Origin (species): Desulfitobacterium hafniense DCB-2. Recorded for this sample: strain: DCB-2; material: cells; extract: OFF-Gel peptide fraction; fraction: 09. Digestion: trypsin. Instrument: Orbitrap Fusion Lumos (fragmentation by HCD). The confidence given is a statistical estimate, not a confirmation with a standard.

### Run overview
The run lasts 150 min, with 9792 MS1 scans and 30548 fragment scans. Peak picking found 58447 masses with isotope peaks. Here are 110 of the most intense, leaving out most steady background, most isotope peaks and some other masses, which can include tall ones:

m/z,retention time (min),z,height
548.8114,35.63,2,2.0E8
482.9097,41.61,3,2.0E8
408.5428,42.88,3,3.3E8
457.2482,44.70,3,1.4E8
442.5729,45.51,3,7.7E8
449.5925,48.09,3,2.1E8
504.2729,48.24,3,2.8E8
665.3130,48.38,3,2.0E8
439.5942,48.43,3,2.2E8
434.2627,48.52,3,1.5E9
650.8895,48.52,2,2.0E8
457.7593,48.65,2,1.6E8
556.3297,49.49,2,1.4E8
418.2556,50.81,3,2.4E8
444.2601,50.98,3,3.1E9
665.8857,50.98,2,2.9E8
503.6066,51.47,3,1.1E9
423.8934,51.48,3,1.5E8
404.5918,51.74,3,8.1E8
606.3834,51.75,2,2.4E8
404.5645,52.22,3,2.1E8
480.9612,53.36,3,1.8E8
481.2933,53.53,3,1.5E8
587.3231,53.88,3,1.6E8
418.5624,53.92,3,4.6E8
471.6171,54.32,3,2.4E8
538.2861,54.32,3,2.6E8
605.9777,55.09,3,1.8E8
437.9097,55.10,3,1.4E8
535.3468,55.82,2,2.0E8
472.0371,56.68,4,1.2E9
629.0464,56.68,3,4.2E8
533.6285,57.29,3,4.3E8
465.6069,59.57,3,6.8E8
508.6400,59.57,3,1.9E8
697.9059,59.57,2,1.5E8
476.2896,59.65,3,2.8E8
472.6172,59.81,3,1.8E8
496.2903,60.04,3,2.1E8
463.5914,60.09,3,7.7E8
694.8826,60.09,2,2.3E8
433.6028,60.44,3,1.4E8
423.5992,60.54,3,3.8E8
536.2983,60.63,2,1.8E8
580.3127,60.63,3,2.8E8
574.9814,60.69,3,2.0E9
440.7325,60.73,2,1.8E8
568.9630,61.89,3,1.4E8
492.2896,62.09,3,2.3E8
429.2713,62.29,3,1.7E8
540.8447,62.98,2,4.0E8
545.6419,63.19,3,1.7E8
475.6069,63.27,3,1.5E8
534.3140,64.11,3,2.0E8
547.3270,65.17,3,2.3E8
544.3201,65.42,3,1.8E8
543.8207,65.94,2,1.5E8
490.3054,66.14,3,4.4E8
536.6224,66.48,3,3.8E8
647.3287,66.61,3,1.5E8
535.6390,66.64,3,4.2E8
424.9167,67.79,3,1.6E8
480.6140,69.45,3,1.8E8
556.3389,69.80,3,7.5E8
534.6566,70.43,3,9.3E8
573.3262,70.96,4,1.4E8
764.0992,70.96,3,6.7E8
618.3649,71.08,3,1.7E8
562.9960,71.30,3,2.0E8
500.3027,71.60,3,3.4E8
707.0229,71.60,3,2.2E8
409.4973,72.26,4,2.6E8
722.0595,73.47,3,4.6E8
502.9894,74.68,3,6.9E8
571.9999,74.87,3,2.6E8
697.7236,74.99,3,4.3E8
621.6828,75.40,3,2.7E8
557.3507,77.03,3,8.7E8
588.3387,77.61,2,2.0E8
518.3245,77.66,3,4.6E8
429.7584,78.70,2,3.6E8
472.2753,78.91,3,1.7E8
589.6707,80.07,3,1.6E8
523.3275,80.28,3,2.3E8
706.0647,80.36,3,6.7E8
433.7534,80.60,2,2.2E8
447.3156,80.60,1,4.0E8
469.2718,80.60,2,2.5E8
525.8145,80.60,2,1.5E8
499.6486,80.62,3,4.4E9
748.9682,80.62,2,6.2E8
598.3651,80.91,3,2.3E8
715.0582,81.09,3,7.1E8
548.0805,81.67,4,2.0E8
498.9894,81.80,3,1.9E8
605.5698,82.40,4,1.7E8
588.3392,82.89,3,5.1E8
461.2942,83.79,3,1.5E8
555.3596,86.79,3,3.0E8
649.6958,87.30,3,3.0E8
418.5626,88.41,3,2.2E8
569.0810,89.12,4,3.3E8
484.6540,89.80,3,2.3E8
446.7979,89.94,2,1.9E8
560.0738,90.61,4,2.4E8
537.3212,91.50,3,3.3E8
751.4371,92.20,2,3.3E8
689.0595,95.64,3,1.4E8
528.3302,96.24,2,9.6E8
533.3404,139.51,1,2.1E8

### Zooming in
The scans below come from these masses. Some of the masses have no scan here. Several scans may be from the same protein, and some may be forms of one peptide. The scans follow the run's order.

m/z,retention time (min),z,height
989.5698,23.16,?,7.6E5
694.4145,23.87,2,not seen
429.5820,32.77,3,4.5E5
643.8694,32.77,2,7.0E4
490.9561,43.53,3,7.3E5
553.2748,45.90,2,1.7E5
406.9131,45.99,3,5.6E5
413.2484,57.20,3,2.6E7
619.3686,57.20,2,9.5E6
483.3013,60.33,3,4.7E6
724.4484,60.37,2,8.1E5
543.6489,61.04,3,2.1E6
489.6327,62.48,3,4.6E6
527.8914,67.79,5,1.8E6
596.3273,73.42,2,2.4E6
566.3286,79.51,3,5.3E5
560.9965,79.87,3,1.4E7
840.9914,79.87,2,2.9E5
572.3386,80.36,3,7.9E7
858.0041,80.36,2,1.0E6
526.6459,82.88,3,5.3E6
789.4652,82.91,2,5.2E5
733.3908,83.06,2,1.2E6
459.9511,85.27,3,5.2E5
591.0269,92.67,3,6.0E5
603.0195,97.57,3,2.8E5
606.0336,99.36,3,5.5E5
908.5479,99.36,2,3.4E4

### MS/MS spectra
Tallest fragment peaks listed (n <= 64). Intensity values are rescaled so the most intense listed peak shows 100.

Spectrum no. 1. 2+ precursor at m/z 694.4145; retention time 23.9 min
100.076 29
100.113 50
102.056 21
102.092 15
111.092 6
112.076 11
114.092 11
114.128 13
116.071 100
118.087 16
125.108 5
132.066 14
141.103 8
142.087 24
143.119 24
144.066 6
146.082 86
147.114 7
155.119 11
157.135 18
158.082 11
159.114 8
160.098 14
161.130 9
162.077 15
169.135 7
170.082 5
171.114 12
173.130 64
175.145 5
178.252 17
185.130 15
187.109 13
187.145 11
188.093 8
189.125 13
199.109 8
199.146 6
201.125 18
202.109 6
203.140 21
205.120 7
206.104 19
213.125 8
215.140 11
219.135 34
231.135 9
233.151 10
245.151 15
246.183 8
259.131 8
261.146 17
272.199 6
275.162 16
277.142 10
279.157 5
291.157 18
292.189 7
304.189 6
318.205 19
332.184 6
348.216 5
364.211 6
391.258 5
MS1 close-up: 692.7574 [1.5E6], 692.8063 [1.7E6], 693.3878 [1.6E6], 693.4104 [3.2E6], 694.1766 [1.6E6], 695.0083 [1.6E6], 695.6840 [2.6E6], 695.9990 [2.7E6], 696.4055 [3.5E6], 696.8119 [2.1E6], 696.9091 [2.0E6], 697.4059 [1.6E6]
Explained peaks: none
Call: no confident match

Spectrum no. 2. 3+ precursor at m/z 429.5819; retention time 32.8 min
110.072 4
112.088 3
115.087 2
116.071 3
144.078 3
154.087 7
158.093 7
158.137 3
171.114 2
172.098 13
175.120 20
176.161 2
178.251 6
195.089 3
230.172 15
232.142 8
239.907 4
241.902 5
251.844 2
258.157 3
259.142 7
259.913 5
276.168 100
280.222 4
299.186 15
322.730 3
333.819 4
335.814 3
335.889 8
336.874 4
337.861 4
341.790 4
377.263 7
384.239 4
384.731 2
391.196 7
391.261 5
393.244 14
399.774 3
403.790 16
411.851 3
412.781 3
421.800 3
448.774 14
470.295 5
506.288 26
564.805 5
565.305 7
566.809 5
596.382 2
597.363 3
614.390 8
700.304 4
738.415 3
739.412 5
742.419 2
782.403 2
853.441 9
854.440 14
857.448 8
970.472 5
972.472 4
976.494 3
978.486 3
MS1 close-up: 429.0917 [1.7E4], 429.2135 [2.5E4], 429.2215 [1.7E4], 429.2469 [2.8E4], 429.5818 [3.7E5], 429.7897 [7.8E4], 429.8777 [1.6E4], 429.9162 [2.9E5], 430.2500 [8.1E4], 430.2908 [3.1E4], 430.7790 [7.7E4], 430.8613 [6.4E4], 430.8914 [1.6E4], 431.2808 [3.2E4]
Explained peaks: 110.072 is imm. H, 112.088 is imm. R-NH3, 158.093 is y1-NH3, 175.120 is y1, 195.089 is internal GH, 230.172 is tag ion, 258.157 is y2-H2O, 259.142 is y2-NH3, 276.168 is y2, 322.730 is b2++, 391.196 is y3, 391.261 is b3++, 448.774 is b4++, 506.288 is b5++, 700.304 is y6
Call: [TMT6plex]-K[TMT6plex]GHDDTR
P(correct): 99%

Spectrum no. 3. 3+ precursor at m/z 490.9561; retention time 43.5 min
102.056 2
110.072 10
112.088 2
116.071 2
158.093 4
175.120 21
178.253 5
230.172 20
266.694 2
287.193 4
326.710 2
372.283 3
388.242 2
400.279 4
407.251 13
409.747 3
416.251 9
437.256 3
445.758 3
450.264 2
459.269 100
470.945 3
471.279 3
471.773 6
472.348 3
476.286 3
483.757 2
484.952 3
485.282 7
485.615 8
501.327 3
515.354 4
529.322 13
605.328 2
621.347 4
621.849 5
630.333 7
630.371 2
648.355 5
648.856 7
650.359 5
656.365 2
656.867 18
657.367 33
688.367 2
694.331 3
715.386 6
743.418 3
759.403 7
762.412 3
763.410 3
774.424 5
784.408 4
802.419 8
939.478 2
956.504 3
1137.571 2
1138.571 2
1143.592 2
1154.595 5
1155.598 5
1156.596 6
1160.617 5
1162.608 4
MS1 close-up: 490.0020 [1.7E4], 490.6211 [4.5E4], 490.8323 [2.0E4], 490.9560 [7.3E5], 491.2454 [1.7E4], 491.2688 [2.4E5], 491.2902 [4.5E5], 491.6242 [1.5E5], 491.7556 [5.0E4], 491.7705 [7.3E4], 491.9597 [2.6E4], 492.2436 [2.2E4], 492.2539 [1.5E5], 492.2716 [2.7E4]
Explained peaks: 102.056 is imm. E, 110.072 is imm. H, 112.088 is imm. R-NH3, 158.093 is y1-NH3, 175.120 is y1, 230.172 is tag ion, 266.694 is y2++, 287.193 is b1, 326.710 is y3-NH3++, 372.283 is a2, 400.279 is b2, 407.251 is y5++, 471.773 is y6++, 484.952 is precursor-H2O+++, 485.282 is precursor-NH3+++, 485.615 is precursor-NH3+++ isotope, 501.327 is a3, 515.354 is y2-NH3, 529.322 is b3, 715.386 is b5, 774.424 is a6, 784.408 is b6-H2O, 802.419 is b6, 939.478 is b7
Call: [TMT6plex]-GLEEGSHK[TMT6plex]R
P(correct): 99%

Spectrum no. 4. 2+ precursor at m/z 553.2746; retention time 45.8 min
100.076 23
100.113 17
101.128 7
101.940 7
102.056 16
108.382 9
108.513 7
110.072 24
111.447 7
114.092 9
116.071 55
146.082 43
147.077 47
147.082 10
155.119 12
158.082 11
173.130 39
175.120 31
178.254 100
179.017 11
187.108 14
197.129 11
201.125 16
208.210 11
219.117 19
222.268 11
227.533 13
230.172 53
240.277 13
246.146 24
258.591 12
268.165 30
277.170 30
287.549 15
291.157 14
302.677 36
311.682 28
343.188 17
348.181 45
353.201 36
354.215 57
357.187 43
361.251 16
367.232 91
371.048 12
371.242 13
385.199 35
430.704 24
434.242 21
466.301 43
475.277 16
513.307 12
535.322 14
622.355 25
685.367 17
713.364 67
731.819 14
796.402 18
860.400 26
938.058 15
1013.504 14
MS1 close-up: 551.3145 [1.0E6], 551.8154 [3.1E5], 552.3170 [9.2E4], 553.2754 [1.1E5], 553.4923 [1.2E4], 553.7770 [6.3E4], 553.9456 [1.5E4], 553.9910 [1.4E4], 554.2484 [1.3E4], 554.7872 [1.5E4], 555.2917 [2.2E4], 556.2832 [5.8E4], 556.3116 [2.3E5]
Explained peaks: 110.072 is imm. H, 147.077 is y1, 230.172 is tag ion, 246.146 is y2, 348.181 is b4-H2O++, 357.187 is b4++, 367.232 is b1, 430.704 is b5++, 466.301 is b2, 535.322 is b3-H2O, 685.367 is a4, 713.364 is b4, 796.402 is b5-CH4SO, 860.400 is b5
Call: [TMT6plex]-HVSC[Carbamidomethyl]M[Oxidation]VQ
P(correct): 98%

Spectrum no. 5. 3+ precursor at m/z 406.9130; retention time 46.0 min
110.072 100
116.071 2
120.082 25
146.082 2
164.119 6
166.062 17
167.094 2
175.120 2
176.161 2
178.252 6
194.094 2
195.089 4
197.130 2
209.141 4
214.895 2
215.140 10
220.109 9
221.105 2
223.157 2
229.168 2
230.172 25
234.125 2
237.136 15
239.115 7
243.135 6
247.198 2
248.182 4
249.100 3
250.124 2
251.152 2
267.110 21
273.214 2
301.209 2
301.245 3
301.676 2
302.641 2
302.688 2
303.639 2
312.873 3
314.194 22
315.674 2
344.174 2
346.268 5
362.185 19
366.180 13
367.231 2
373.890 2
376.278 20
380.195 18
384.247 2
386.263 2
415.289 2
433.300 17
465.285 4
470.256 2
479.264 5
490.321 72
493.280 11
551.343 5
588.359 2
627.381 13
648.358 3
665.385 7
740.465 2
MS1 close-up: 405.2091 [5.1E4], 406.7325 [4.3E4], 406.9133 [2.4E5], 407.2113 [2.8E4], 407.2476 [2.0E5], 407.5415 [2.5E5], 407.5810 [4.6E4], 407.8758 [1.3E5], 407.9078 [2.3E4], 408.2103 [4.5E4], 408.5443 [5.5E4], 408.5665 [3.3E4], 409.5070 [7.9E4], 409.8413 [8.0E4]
Explained peaks: 110.072 is imm. H, 167.094 is internal HG-CO, 195.089 is internal HG, 209.141 is a2, 215.140 is internal EL-CO, 223.157 is internal IH-CO, 230.172 is tag ion, 237.136 is b2, 239.115 is internal HE-CO, 243.135 is internal EL, 249.100 is internal HE-H2O, 251.152 is internal IH, 267.110 is internal HE, 314.194 is y4++, 362.185 is internal HEL-H2O, 366.180 is b3, 373.890 is y8+++, 376.278 is y1, 380.195 is internal HEL, 415.289 is y2-H2O, 433.300 is y2, 479.264 is b4, 490.321 is y3, 493.280 is internal HELI, 627.381 is y4, 740.465 is y5
Call: VHELIHGGK[TMT6plex]
P(correct): 99%

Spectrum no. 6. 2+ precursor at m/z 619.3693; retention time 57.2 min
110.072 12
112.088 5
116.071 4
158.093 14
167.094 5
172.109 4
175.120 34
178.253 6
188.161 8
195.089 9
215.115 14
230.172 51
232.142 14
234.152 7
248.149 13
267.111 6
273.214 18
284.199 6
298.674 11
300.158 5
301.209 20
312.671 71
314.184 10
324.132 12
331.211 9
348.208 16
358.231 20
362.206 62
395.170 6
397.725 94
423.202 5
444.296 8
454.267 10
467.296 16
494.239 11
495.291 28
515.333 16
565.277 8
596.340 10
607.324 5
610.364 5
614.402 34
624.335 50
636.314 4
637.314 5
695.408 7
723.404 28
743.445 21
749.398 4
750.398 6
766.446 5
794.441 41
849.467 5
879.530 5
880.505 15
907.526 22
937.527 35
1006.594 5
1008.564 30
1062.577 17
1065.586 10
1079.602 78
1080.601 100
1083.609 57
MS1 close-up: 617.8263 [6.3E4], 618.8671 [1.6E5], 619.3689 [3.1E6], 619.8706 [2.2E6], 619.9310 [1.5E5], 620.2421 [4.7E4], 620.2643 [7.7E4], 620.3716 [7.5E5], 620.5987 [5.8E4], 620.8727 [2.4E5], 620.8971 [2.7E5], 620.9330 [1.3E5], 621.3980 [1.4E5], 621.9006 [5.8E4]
Explained peaks: 110.072 is imm. H, 112.088 is imm. R-NH3, 158.093 is y1-NH3, 167.094 is internal GH-CO, 175.120 is y1, 195.089 is internal GH, 215.115 is y2-NH3, 230.172 is tag ion, 232.142 is y2, 267.111 is internal HE, 273.214 is a1, 284.199 is internal VAL, 300.158 is internal EVA, 301.209 is b1, 314.184 is y3-NH3, 324.132 is internal GHE, 331.211 is y3, 358.231 is b2, 362.206 is b5++, 397.725 is b6++, 423.202 is internal GHEV, 444.296 is y4, 454.267 is b7++, 467.296 is a3, 495.291 is b3, 515.333 is y5, 596.340 is a4, 610.364 is precursor-H2O++, 614.402 is y6, 624.335 is b4, 695.408 is a5, 723.404 is b5, 743.445 is y7, 766.446 is a6, 794.441 is b6, 879.530 is a7, 880.505 is y8, 907.526 is b7, 937.527 is y9, 1006.594 is b8
Call: [TMT6plex]-AGHEVALVGR
P(correct): 99%

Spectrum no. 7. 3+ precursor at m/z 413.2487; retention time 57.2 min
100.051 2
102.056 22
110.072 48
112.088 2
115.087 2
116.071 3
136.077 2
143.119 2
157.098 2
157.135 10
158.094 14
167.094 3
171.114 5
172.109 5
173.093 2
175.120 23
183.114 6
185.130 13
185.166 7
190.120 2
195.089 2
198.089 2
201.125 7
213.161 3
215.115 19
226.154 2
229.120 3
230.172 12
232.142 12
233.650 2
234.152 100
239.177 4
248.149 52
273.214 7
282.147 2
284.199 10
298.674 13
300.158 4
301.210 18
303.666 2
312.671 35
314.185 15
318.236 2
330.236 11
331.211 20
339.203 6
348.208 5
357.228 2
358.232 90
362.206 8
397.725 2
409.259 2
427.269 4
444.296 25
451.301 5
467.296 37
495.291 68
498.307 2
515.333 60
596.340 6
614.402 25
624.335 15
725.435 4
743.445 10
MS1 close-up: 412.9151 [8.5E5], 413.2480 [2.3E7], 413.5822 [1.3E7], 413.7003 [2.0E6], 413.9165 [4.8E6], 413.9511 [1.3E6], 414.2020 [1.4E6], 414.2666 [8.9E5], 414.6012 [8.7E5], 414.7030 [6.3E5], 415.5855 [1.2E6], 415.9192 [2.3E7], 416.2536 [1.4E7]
Same neutral mass as scan 6, in a different charge state and at about the same time. The peaks in common include scan 6's b6++, y1, y2, y3, y4, y5, y6 and y7.
Explained peaks: 102.056 is imm. E, 110.072 is imm. H, 112.088 is imm. R-NH3, 143.119 is internal VA-CO, 157.098 is internal VG, 157.135 is internal AL-CO, 158.094 is y1-NH3, 167.094 is internal GH-CO, 171.114 is internal VA, 175.120 is y1, 185.130 is internal AL, 185.166 is internal LV-CO, 195.089 is internal GH, 201.125 is internal EV-CO, 213.161 is internal LV, 215.115 is y2-NH3, 229.120 is internal EV, 230.172 is tag ion, 232.142 is y2, 248.149 is b3++, 273.214 is a1, 282.147 is internal EVA-H2O, 284.199 is internal VAL, 300.158 is internal EVA, 301.210 is b1, 303.666 is b4-H2O++, 312.671 is b4++, 314.185 is y3-NH3, 330.236 is a2, 331.211 is y3, 358.232 is b2, 362.206 is b5++, 397.725 is b6++, 427.269 is y4-NH3, 444.296 is y4, 467.296 is a3, 495.291 is b3, 498.307 is y5-NH3, 515.333 is y5, 596.340 is a4, 614.402 is y6, 624.335 is b4, 725.435 is y7-H2O, 743.445 is y7
Call: [TMT6plex]-AGHEVALVGR
P(correct): 99%

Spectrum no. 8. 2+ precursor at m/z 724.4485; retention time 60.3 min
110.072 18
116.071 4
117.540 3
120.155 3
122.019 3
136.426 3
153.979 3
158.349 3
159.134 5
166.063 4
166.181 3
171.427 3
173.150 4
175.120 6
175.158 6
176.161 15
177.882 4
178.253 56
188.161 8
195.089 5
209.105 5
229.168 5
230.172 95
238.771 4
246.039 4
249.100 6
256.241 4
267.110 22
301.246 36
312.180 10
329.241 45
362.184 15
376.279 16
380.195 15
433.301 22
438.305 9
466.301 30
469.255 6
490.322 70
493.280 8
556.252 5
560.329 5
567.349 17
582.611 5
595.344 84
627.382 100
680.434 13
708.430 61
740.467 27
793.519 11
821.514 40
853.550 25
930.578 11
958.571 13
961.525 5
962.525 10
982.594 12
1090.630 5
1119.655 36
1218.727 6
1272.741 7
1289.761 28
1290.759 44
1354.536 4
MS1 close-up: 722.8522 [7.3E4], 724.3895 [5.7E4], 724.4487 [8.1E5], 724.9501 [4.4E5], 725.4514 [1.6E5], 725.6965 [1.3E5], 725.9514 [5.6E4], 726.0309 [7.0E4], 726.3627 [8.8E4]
Against scan 5, the neutral mass is about 229.17 Da heavier. Shared peaks include scan 5's y1, y2, y3, y4 and y5. Shifted by that mass: scan 5's b2 to 466.301, b3 to 595.344, b4 to 708.430.
Explained peaks: 110.072 is imm. H, 195.089 is internal HG, 230.172 is tag ion, 249.100 is internal HE-H2O, 267.110 is internal HE, 301.246 is a1, 329.241 is b1, 362.184 is internal HEL-H2O, 376.279 is y1, 380.195 is internal HEL, 433.301 is y2, 438.305 is a2, 466.301 is b2, 490.322 is y3, 493.280 is internal HELI, 560.329 is y8++, 567.349 is a3, 595.344 is b3, 627.382 is y4, 680.434 is a4, 708.430 is b4, 740.467 is y5, 793.519 is a5, 821.514 is b5, 853.550 is y6, 930.578 is a6, 958.571 is b6, 982.594 is y7, 1119.655 is y8
Call: [TMT6plex]-VHELIHGGK[TMT6plex]
P(correct): 99%

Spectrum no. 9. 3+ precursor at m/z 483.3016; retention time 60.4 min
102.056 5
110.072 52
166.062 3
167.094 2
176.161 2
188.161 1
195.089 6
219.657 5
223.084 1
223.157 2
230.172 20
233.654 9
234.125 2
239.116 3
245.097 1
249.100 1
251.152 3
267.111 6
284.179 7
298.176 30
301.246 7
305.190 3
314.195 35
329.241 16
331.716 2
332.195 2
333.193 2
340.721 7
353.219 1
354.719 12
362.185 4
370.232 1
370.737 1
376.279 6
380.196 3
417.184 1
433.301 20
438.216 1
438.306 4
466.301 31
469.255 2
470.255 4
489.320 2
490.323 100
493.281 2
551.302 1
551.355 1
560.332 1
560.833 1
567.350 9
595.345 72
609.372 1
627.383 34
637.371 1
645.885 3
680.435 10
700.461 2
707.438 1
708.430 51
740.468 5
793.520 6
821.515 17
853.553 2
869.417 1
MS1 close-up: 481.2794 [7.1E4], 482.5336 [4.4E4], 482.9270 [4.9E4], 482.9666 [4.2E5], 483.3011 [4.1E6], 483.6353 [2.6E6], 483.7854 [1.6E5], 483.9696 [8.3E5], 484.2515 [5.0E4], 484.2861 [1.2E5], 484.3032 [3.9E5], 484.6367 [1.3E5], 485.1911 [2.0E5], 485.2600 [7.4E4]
The same neutral mass as scan 8, at another charge and at about the same time. Recurring here: that scan's b5, y1, y2, y3, y4, y5, y6 and y8++.
Explained peaks: 102.056 is imm. E, 110.072 is imm. H, 167.094 is internal HG-CO, 195.089 is internal HG, 223.157 is internal IH-CO, 230.172 is tag ion, 233.654 is b2++, 239.116 is internal HE-CO, 249.100 is internal HE-H2O, 251.152 is internal IH, 267.111 is internal HE, 298.176 is b3++, 301.246 is a1, 314.195 is y4++, 329.241 is b1, 354.719 is b4++, 362.185 is internal HEL-H2O, 370.737 is y5++, 376.279 is y1, 380.196 is internal HEL, 433.301 is y2, 438.306 is a2, 466.301 is b2, 490.323 is y3, 493.281 is internal HELI, 560.332 is y8++, 560.833 is y8++ isotope, 567.350 is a3, 595.345 is b3, 609.372 is y4-H2O, 627.383 is y4, 680.435 is a4, 708.430 is b4, 740.468 is y5, 793.520 is a5, 821.515 is b5, 853.553 is y6
Call: [TMT6plex]-VHELIHGGK[TMT6plex]
P(correct): 99%

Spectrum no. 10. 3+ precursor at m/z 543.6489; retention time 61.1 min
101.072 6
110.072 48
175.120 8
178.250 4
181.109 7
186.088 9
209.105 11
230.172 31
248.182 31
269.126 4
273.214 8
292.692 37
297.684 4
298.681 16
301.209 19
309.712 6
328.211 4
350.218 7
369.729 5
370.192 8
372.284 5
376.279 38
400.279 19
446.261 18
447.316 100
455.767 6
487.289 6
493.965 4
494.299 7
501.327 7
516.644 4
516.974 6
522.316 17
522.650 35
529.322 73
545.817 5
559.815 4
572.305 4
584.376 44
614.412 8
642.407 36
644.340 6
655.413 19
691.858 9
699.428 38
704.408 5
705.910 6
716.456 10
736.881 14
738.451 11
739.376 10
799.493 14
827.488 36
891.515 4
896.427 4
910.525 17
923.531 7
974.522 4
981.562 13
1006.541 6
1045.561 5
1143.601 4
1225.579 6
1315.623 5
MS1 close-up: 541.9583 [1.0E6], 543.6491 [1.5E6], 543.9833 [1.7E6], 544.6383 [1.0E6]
Explained peaks: 101.072 is imm. Q, 110.072 is imm. H, 181.109 is internal AH-CO, 186.088 is internal GQ, 209.105 is internal AH, 230.172 is tag ion, 273.214 is a1, 292.692 is y3++, 301.209 is b1, 328.211 is y4++, 372.284 is a2, 376.279 is y1, 400.279 is b2, 447.316 is y2, 501.327 is a3, 522.316 is precursor-CH4SO+++, 529.322 is b3, 584.376 is y3, 614.412 is a4, 642.407 is b4, 655.413 is y4, 699.428 is b5, 738.451 is y5-CH4SO, 799.493 is a6, 827.488 is b6, 910.525 is b7-CH4SO, 923.531 is y7-CH4SO, 974.522 is b7, 981.562 is b8-CH4SO, 1045.561 is b8
Call: [TMT6plex]-AVEIGQM[Oxidation]AHAK[TMT6plex]
P(correct): 99%

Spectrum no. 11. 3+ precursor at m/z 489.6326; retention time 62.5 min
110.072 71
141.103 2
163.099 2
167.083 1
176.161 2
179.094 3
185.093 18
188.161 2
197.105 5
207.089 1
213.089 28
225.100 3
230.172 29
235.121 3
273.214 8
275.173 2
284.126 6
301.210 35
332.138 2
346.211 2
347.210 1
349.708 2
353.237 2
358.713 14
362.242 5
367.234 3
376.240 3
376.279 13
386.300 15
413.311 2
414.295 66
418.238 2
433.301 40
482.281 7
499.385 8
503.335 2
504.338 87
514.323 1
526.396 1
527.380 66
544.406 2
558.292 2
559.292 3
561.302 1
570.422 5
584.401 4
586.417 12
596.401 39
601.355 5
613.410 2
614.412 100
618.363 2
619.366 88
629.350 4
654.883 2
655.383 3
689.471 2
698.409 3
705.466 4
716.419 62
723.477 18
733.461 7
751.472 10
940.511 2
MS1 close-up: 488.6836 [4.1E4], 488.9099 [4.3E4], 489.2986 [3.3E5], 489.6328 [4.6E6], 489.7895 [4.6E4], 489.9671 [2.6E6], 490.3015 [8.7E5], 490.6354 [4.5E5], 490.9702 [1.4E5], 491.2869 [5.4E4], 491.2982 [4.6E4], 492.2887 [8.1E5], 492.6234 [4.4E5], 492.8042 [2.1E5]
Explained peaks: 110.072 is imm. H, 185.093 is internal PD-CO, 197.105 is internal SH-CO, 207.089 is internal SH-H2O, 213.089 is internal PD, 225.100 is internal SH, 230.172 is tag ion, 235.121 is internal HP, 273.214 is a1, 284.126 is internal PDA, 301.210 is b1, 349.708 is y5-H2O++, 358.713 is y5++, 367.234 is b5-H2O++, 376.240 is b5++, 376.279 is y1, 386.300 is a2, 414.295 is b2, 418.238 is y6-H2O++, 433.301 is y2, 482.281 is b7++, 499.385 is a3, 504.338 is y3, 527.380 is b3, 586.417 is a4, 596.401 is b4-H2O, 601.355 is y4-H2O, 614.412 is b4, 619.366 is y4, 698.409 is y5-H2O, 716.419 is y5, 723.477 is a5, 733.461 is b5-H2O, 751.472 is b5, 940.511 is y7
Call: [TMT6plex]-AIISHPDAGK[TMT6plex]
P(correct): 99%

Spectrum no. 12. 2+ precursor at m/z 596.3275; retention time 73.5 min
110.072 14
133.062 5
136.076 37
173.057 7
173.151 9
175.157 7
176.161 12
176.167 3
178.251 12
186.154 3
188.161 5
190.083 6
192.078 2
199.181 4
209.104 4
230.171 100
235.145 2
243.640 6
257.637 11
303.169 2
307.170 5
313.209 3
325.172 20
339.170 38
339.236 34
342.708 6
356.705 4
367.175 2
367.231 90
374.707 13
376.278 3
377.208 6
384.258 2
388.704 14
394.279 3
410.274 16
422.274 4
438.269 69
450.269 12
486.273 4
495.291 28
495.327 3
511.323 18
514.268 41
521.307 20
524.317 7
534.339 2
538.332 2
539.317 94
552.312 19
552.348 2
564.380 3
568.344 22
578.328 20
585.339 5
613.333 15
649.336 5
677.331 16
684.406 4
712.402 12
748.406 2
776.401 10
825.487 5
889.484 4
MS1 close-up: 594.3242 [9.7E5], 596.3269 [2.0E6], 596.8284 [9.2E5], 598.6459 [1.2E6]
Explained peaks: 110.072 is imm. H, 133.062 is y1, 136.076 is imm. Y, 173.057 is y2-NH3, 190.083 is y2, 230.171 is tag ion, 303.169 is y3, 377.208 is b1, 388.704 is b4++, 450.269 is b2-CH4SO, 486.273 is a2, 514.268 is b2, 613.333 is b3-CH4SO, 649.336 is a3, 677.331 is b3, 712.402 is b4-CH4SO, 748.406 is a4, 776.401 is b4, 825.487 is b5-CH4SO, 889.484 is b5
Call: [TMT6plex]-M[Oxidation]HYVIIGN
P(correct): 90%

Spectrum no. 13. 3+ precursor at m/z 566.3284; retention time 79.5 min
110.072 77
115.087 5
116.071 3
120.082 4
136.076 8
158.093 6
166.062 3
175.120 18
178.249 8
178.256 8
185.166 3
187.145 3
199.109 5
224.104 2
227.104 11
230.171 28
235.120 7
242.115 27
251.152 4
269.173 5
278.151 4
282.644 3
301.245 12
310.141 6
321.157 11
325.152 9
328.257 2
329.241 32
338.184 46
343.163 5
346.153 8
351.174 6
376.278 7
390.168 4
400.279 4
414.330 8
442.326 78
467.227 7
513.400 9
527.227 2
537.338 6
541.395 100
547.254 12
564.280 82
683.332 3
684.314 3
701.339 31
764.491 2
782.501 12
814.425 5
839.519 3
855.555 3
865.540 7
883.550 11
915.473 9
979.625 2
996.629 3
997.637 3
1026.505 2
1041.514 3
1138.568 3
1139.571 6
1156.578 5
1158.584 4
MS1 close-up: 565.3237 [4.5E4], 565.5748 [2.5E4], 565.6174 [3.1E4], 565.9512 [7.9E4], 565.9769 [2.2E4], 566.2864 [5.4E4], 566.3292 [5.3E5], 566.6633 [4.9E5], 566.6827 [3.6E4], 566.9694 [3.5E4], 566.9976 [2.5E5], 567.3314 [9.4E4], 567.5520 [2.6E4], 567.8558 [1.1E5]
Explained peaks: 110.072 is imm. H, 136.076 is imm. Y, 158.093 is y1-NH3, 175.120 is y1, 199.109 is internal PE-CO, 227.104 is internal PE, 230.171 is tag ion, 235.120 is internal HP, 242.115 is internal P[Oxidation]Q, 251.152 is internal IH, 282.644 is y4++, 301.245 is a1, 321.157 is y2-NH3, 325.152 is internal P[Oxidation]QT-H2O, 329.241 is b1, 338.184 is y2, 343.163 is internal P[Oxidation]QT, 351.174 is y5++, 390.168 is internal PEY, 414.330 is a2, 442.326 is b2, 467.227 is y3, 513.400 is a3, 527.227 is internal HPEY, 541.395 is b3, 547.254 is y4-NH3, 564.280 is y4, 683.332 is y5-H2O, 684.314 is y5-NH3, 701.339 is y5, 764.491 is b5-H2O, 782.501 is b5, 814.425 is y6, 855.555 is a6, 865.540 is b6-H2O, 883.550 is b6, 915.473 is y7, 996.629 is b7, 997.637 is b7 isotope, 1026.505 is y8-NH3, 1138.568 is y9-H2O, 1156.578 is y9
Call: [TMT6plex]-VLVP[Oxidation]QTIHPEYR
P(correct): 75%
Could also be: other 25%

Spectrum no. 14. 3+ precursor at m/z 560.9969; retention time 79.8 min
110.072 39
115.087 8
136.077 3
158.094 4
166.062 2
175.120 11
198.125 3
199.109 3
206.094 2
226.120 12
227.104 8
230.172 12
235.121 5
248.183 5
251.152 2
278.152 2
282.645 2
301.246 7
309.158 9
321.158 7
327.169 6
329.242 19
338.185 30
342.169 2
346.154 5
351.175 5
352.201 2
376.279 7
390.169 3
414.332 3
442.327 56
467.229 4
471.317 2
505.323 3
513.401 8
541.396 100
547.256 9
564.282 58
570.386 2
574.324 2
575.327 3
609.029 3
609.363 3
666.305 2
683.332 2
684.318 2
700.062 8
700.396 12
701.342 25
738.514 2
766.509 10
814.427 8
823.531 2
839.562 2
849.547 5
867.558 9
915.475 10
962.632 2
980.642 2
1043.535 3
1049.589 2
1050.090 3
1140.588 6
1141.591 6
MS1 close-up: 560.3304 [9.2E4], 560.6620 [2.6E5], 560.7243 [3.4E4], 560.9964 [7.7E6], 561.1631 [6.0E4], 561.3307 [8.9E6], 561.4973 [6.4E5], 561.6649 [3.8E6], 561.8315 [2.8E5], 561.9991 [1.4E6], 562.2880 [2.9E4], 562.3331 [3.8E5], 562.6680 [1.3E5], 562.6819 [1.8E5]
Explained peaks: 110.072 is imm. H, 136.077 is imm. Y, 158.094 is y1-NH3, 175.120 is y1, 198.125 is internal PQ-CO, 199.109 is internal PE-CO, 226.120 is internal PQ, 227.104 is internal PE, 230.172 is tag ion, 235.121 is internal HP, 251.152 is internal IH, 282.645 is y4++, 301.246 is a1, 309.158 is internal PQT-H2O, 321.158 is y2-NH3, 327.169 is internal PQT, 329.242 is b1, 338.185 is y2, 342.169 is y5-H2O++, 351.175 is y5++, 352.201 is internal TIH, 390.169 is internal PEY, 414.332 is a2, 442.327 is b2, 467.229 is y3, 513.401 is a3, 541.396 is b3, 547.256 is y4-NH3, 564.282 is y4, 683.332 is y5-H2O, 684.318 is y5-NH3, 701.342 is y5, 738.514 is a5, 766.509 is b5, 814.427 is y6, 839.562 is a6, 849.547 is b6-H2O, 867.558 is b6, 915.475 is y7, 962.632 is b7-H2O, 980.642 is b7, 1043.535 is y8, 1140.588 is y9, 1141.591 is y9 isotope
Call: [TMT6plex]-VLVPQTIHPEYR
P(correct): 99%

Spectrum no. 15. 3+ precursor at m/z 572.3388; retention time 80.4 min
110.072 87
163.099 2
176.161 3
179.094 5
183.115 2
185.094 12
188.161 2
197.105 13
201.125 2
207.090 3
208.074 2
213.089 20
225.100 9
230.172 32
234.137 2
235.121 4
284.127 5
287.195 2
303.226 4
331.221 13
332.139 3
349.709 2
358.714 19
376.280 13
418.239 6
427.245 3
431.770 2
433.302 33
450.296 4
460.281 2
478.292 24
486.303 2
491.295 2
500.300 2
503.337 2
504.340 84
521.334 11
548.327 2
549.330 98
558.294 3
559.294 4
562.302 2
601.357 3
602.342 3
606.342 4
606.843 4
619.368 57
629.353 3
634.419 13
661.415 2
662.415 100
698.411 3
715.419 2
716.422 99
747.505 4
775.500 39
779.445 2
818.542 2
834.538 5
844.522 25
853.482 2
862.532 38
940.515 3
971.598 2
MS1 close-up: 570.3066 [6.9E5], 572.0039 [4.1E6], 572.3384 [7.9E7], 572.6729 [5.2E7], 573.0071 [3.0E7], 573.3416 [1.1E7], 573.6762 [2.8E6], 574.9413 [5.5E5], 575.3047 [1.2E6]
Relative to scan 11, the neutral mass is about 248.12 Da heavier. The peaks in common include that scan's y1, y2, y3, y4, y5, y5++ and y7. Shifted by that mass, divided by the ion's charge: scan 11's b1 to 549.330 (b3 here), b2 to 662.415 (b4 here), b3 to 775.500 (b5 here), b4 to 862.532 (b6 here), b5++ to 500.300 (b7++ here).
Explained peaks: 110.072 is imm. H, 183.115 is internal IS-H2O, 185.094 is internal PD-CO, 197.105 is internal SH-CO, 201.125 is internal IS, 207.090 is internal SH-H2O, 213.089 is internal PD, 225.100 is internal SH, 230.172 is tag ion, 235.121 is internal HP, 284.127 is internal PDA, 303.226 is a1, 331.221 is b1, 349.709 is y5-H2O++, 358.714 is y5++, 376.280 is y1, 418.239 is y6-H2O++, 427.245 is y6++, 433.302 is y2, 450.296 is a2, 460.281 is b2-H2O, 478.292 is b2, 491.295 is b7-H2O++, 500.300 is b7++, 504.340 is y3, 521.334 is a3, 549.330 is b3, 601.357 is y4-H2O, 602.342 is y4-NH3, 606.342 is b9++, 606.843 is b9++ isotope, 619.368 is y4, 634.419 is a4, 662.415 is b4, 698.411 is y5-H2O, 716.422 is y5, 747.505 is a5, 775.500 is b5, 834.538 is a6, 844.522 is b6-H2O, 853.482 is y6, 862.532 is b6, 940.515 is y7
Call: [TMT6plex]-TFAIISHPDAGK[TMT6plex]
P(correct): 99%

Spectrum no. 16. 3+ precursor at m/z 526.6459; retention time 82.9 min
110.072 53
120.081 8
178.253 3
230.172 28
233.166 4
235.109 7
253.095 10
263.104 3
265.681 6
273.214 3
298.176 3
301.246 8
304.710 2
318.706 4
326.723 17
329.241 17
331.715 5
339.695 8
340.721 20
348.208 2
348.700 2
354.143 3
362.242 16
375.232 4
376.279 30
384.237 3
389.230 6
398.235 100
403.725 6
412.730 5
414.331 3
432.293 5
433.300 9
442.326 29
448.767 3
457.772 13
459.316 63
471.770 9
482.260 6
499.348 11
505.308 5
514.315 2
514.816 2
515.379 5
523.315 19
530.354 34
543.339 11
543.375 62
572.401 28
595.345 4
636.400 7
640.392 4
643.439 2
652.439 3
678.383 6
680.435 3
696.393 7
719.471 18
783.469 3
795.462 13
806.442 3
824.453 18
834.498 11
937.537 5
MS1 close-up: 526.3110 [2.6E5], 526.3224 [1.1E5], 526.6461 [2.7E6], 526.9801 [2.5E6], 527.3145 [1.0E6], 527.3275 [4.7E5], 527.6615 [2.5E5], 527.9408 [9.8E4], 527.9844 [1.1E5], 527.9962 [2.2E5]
Explained peaks: 110.072 is imm. H, 120.081 is imm. F, 230.172 is tag ion, 235.109 is internal DF-CO, 253.095 is internal HD, 263.104 is internal DF, 301.246 is a1, 318.706 is y3++, 329.241 is b1, 331.715 is b4-H2O++, 340.721 is b4++, 354.143 is internal THD, 376.279 is y1, 389.230 is b5-H2O++, 398.235 is b5++, 414.331 is a2, 442.326 is b2, 459.316 is y2-CH4SO, 471.770 is b6++, 505.308 is y2-H2O, 515.379 is a3, 523.315 is y2, 543.375 is b3, 572.401 is y3-CH4SO, 636.400 is y3, 652.439 is a4, 680.435 is b4, 719.471 is y4-CH4SO, 783.469 is y4, 795.462 is b5, 834.498 is y5-CH4SO
Call: [TMT6plex]-VLTHDFIM[Oxidation]K[TMT6plex]
P(correct): 99%

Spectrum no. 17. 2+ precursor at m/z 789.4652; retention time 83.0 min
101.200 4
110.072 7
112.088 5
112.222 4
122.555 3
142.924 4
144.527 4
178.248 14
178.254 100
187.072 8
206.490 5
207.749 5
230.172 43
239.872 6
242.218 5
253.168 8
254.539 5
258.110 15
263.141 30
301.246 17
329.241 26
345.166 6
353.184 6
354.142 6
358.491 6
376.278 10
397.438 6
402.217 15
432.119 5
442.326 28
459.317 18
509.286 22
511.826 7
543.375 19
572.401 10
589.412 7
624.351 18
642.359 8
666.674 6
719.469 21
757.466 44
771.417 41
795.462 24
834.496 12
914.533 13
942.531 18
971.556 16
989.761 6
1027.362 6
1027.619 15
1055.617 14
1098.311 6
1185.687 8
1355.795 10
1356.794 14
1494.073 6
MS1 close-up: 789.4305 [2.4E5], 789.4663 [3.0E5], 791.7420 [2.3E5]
Same neutral mass as scan 16, in a different charge state and at about the same time. The peaks in common include scan 16's b1, b2, b3, b5 and y1.
Explained peaks: 110.072 is imm. H, 230.172 is tag ion, 301.246 is a1, 329.241 is b1, 354.142 is internal THD, 376.278 is y1, 442.326 is b2, 459.317 is y2-CH4SO, 543.375 is b3, 572.401 is y3-CH4SO, 719.469 is y4-CH4SO, 757.466 is precursor-CH4SO++, 795.462 is b5, 834.496 is y5-CH4SO, 914.533 is a6, 942.531 is b6, 971.556 is y6-CH4SO, 1027.619 is a7, 1055.617 is b7, 1185.687 is y8-CH4SO
Call: [TMT6plex]-VLTHDFIM[Oxidation]K[TMT6plex]
P(correct): 99%

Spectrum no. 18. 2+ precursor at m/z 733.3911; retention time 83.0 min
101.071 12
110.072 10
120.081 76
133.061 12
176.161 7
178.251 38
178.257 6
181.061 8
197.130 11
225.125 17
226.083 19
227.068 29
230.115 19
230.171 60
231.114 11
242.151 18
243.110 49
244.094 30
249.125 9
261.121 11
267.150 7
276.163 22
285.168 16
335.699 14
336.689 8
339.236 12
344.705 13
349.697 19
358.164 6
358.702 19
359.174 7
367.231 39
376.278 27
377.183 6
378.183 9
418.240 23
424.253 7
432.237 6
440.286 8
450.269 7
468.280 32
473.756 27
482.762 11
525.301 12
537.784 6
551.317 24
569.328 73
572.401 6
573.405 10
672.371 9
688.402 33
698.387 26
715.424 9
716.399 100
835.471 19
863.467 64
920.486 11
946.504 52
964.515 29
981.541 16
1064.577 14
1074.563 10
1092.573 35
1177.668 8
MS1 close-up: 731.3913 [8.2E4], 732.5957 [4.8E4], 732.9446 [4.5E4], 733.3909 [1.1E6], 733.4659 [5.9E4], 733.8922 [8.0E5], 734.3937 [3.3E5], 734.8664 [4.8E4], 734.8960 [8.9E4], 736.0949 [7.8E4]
Explained peaks: 101.071 is imm. Q, 110.072 is imm. H, 120.081 is imm. F, 133.061 is y1, 230.115 is internal TQ, 230.171 is tag ion, 231.114 is internal TF-H2O, 242.151 is internal QL, 243.110 is y2-H2O, 244.094 is y2-NH3, 249.125 is internal TF, 261.121 is y2, 339.236 is a1, 359.174 is internal FTQ-H2O, 367.231 is b1, 377.183 is internal FTQ, 432.237 is b5++, 440.286 is a2, 450.269 is b2-H2O, 468.280 is b2, 473.756 is b6-H2O++, 482.762 is b6++, 537.784 is b7-H2O++, 551.317 is b3-H2O, 569.328 is b3, 688.402 is a4, 698.387 is b4-H2O, 716.399 is b4, 835.471 is a5, 863.467 is b5, 946.504 is b6-H2O, 964.515 is b6, 1064.577 is a7, 1074.563 is b7-H2O, 1092.573 is b7
Call: [TMT6plex]-HTTFFTQLQN
P(correct): 99%

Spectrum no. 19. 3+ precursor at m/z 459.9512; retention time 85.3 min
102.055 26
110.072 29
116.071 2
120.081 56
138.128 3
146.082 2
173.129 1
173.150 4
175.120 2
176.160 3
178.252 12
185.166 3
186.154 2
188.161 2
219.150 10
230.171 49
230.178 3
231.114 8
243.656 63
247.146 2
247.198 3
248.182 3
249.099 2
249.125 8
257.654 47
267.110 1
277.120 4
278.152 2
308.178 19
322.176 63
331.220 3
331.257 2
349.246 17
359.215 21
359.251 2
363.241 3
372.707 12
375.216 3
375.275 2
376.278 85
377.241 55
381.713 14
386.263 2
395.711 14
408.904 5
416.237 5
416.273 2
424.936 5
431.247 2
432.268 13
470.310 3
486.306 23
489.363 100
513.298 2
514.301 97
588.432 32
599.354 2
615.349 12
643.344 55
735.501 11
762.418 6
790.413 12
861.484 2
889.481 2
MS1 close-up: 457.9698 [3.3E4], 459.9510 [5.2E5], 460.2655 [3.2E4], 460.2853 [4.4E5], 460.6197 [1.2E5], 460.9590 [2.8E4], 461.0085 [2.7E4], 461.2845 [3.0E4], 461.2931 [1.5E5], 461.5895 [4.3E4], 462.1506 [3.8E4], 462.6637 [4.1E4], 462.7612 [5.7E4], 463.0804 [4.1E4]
Explained peaks: 102.055 is imm. E, 110.072 is imm. H, 120.081 is imm. F, 219.150 is internal FV-CO, 230.171 is tag ion, 247.146 is internal FV, 249.099 is internal HE-H2O, 249.125 is internal EF-CO, 257.654 is b2++, 267.110 is internal HE, 277.120 is internal EF, 322.176 is b3++, 349.246 is a1, 359.251 is y1-NH3, 376.278 is y1, 377.241 is b1, 395.711 is b4++, 486.306 is a2, 489.363 is y2, 514.301 is b2, 588.432 is y3, 615.349 is a3, 643.344 is b3, 735.501 is y4, 762.418 is a4, 790.413 is b4, 861.484 is a5, 889.481 is b5
Call: [TMT6plex]-FHEFVIK[TMT6plex]
P(correct): 99%

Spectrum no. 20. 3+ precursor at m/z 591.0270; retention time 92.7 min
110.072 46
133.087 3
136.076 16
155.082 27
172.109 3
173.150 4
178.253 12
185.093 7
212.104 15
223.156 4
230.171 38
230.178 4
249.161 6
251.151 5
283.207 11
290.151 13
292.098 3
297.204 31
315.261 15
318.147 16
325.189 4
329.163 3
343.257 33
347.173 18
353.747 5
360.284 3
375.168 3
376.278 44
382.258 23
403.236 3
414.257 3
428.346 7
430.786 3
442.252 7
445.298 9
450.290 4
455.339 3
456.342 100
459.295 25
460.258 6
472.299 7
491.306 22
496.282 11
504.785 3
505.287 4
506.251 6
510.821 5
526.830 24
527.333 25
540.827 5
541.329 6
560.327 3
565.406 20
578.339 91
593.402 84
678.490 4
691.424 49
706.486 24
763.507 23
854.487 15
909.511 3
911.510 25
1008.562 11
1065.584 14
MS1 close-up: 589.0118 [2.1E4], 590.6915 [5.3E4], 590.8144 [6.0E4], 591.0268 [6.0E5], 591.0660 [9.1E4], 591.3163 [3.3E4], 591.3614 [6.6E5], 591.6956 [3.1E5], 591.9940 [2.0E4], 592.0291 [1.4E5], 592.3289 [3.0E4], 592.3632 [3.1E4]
Explained peaks: 110.072 is imm. H, 136.076 is imm. Y, 155.082 is internal GP, 212.104 is internal GPG, 223.156 is internal LH-CO, 230.171 is tag ion, 251.151 is internal LH, 297.204 is b3++, 315.261 is a1, 318.147 is internal PGY, 325.189 is internal LGPG, 343.257 is b1, 353.747 is b4++, 375.168 is internal GPGY, 376.278 is y1, 382.258 is b5++, 428.346 is a2, 430.786 is b6++, 450.290 is b7-H2O++, 456.342 is b2, 459.295 is b7++, 491.306 is y2, 504.785 is y7++, 505.287 is y7++ isotope, 540.827 is b8++, 541.329 is b8++ isotope, 560.327 is y3-H2O, 565.406 is a3, 578.339 is y3, 593.402 is b3, 678.490 is a4, 691.424 is y4, 706.486 is b4, 763.507 is b5, 854.487 is y5, 911.510 is y6, 1008.562 is y7, 1065.584 is y8
Call: [TMT6plex]-ILHLGPGYLSDK[TMT6plex]
P(correct): 99%

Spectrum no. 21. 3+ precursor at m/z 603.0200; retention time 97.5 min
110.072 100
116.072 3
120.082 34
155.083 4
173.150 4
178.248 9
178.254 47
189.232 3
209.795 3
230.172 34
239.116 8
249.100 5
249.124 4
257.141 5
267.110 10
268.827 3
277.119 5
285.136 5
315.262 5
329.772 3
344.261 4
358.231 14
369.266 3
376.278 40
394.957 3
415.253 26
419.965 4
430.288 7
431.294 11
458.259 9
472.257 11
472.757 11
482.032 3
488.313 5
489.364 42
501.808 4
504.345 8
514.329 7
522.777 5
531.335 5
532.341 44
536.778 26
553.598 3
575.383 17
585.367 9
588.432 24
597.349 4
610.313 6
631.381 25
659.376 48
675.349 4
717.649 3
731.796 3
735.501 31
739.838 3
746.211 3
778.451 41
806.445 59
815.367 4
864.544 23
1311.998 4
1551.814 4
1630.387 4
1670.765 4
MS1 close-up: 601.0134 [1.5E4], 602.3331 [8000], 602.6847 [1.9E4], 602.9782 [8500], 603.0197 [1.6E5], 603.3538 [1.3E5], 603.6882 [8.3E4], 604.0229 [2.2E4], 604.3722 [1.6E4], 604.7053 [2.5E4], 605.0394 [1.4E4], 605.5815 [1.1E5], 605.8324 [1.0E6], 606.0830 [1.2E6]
Against scan 19, this peptide measures about 429.21 Da heavier. Recurring here: scan 19's y1, y2, y3 and y4. Moved by the same mass, divided by the ion's charge: scan 19's b1 to 806.445 (b5 here), b2++ to 472.257 (b6++ here), b3++ to 536.778 (b7++ here), b4++ to 610.313 (b8++ here).
Explained peaks: 110.072 is imm. H, 120.082 is imm. F, 155.083 is internal GP, 230.172 is tag ion, 239.116 is internal HE-CO, 249.100 is internal HE-H2O, 249.124 is internal EF-CO, 257.141 is internal FH-CO, 267.110 is internal HE, 277.119 is internal EF, 285.136 is internal FH, 358.231 is b1, 376.278 is y1, 415.253 is b2, 472.257 is b6++, 472.757 is b6++ isotope, 489.364 is y2, 536.778 is b7++, 588.432 is y3, 597.349 is precursor-NH3+++, 610.313 is b8++, 631.381 is a4, 659.376 is b4, 735.501 is y4, 778.451 is a5, 806.445 is b5, 864.544 is y5
Call: [TMT6plex]-QGPFFHEFVIK[TMT6plex]
P(correct): 99%

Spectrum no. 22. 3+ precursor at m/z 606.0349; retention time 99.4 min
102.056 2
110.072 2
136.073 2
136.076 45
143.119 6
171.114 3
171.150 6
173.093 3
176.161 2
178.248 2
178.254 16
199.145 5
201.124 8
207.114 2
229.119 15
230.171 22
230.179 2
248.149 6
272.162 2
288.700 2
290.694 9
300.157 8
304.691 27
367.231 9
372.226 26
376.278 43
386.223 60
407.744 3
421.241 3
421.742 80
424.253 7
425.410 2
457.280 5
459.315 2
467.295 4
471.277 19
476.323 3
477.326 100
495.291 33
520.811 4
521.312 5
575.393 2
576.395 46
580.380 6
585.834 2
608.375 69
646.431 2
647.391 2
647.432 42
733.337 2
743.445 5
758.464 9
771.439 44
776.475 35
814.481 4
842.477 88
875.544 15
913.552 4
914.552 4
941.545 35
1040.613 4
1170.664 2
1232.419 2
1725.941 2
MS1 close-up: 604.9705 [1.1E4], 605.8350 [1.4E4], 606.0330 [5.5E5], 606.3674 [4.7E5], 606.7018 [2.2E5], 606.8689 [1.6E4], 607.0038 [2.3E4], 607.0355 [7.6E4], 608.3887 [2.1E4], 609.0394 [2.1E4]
Explained peaks: 102.056 is imm. E, 110.072 is imm. H, 136.076 is imm. Y, 143.119 is internal AV-CO, 171.114 is internal AV, 171.150 is internal VV-CO, 199.145 is internal VV, 201.124 is internal VT, 229.119 is internal VE, 230.171 is tag ion, 248.149 is b3++, 272.162 is internal AVT, 288.700 is y3++, 300.157 is internal VEA, 304.691 is b4++, 367.231 is b1, 376.278 is y1, 386.223 is b5++, 421.742 is b6++, 424.253 is b2, 459.315 is y2-H2O, 467.295 is a3, 471.277 is b7++, 477.326 is y2, 495.291 is b3, 520.811 is b8++, 521.312 is b8++ isotope, 576.395 is y3, 580.380 is a4, 608.375 is b4, 647.432 is y4, 743.445 is a5, 758.464 is y5-H2O, 771.439 is b5, 776.475 is y5, 814.481 is a6, 842.477 is b6, 875.544 is y6, 913.552 is a7, 914.552 is a7 isotope, 941.545 is b7, 1040.613 is b8
Call: [TMT6plex]-HGALYAVVEAVTK[TMT6plex]
P(correct): 99%

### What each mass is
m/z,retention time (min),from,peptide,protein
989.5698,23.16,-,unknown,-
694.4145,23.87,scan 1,unknown,-
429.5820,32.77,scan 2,[TMT6plex]-K[TMT6plex]GHDDTR,prfC
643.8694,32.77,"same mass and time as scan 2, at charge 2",[TMT6plex]-K[TMT6plex]GHDDTR,prfC
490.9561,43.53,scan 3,[TMT6plex]-GLEEGSHK[TMT6plex]R,gpsA
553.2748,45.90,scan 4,[TMT6plex]-HVSC[Carbamidomethyl]M[Oxidation]VQ,Phosphoribosylformylglycinamidine synthase (B8FNZ8)
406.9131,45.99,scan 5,VHELIHGGK[TMT6plex],Phosphoribosylformylglycinamidine synthase (B8FNZ8)
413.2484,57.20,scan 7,[TMT6plex]-AGHEVALVGR,gpsA
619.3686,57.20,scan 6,[TMT6plex]-AGHEVALVGR,gpsA
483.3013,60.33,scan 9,[TMT6plex]-VHELIHGGK[TMT6plex],Phosphoribosylformylglycinamidine synthase (B8FNZ8)
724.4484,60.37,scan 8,[TMT6plex]-VHELIHGGK[TMT6plex],Phosphoribosylformylglycinamidine synthase (B8FNZ8)
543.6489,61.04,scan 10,[TMT6plex]-AVEIGQM[Oxidation]AHAK[TMT6plex],gcvPA
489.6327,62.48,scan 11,[TMT6plex]-AIISHPDAGK[TMT6plex],prfC
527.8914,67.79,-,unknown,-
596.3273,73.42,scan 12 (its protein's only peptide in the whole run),[TMT6plex]-M[Oxidation]HYVIIGN,FAD-dependent pyridine nucleotide-disulphide oxidoreductase (B8G1C4) (rests on one peptide)
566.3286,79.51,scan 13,[TMT6plex]-VLVP[Oxidation]QTIHPEYR (uncertain),"gcvPA, if the peptide is right"
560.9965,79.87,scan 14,[TMT6plex]-VLVPQTIHPEYR,gcvPA
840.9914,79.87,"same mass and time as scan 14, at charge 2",[TMT6plex]-VLVPQTIHPEYR,gcvPA
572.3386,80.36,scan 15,[TMT6plex]-TFAIISHPDAGK[TMT6plex],prfC
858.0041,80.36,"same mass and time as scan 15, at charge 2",[TMT6plex]-TFAIISHPDAGK[TMT6plex],prfC
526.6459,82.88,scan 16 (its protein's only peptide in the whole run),[TMT6plex]-VLTHDFIM[Oxidation]K[TMT6plex],Stage 0 sporulation protein A homolog (B8FXM6) (rests on one peptide)
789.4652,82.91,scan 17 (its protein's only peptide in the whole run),[TMT6plex]-VLTHDFIM[Oxidation]K[TMT6plex],Stage 0 sporulation protein A homolog (B8FXM6) (rests on one peptide)
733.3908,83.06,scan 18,[TMT6plex]-HTTFFTQLQN,Phosphoribosylformylglycinamidine synthase (B8FNZ8)
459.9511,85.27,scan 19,[TMT6plex]-FHEFVIK[TMT6plex],gcvPA
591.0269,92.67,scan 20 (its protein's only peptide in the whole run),[TMT6plex]-ILHLGPGYLSDK[TMT6plex],ABC transporter related (B8G1N4) (rests on one peptide)
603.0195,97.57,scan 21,[TMT6plex]-QGPFFHEFVIK[TMT6plex],gcvPA
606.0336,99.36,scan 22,[TMT6plex]-HGALYAVVEAVTK[TMT6plex],Phosphoribosylformylglycinamidine synthase (B8FNZ8)
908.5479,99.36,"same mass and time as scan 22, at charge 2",[TMT6plex]-HGALYAVVEAVTK[TMT6plex],Phosphoribosylformylglycinamidine synthase (B8FNZ8)

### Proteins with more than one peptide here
- Scans 2, 11 and 15: 3 peptides of Peptide chain release factor 3 (prfC, B8G1M0). These scans cover residues 14-25 and 198-204 of its 529 residues.
- Scans 3, 6 and 7: 2 peptides of Glycerol-3-phosphate dehydrogenase [NAD(P)+] (gpsA, Q24VA4). These scans cover residues 23-32 and 106-114 of its 352 residues.
- Scans 4, 5, 8, 9, 18 and 22: 4 peptides of Phosphoribosylformylglycinamidine synthase (Dhaf_1471, B8FNZ8). These scans cover residues 231-240, 749-761, 881-889 and 1159-1165 of its 1284 residues.
- Scans 10, 14, 19 and 21: 4 peptides of Probable glycine dehydrogenase (decarboxylating) subunit 1 (gcvPA, B8FT31). These scans cover residues 156-167, 221-231 and 378-388 of its 446 residues. Scan 13 may belong here too.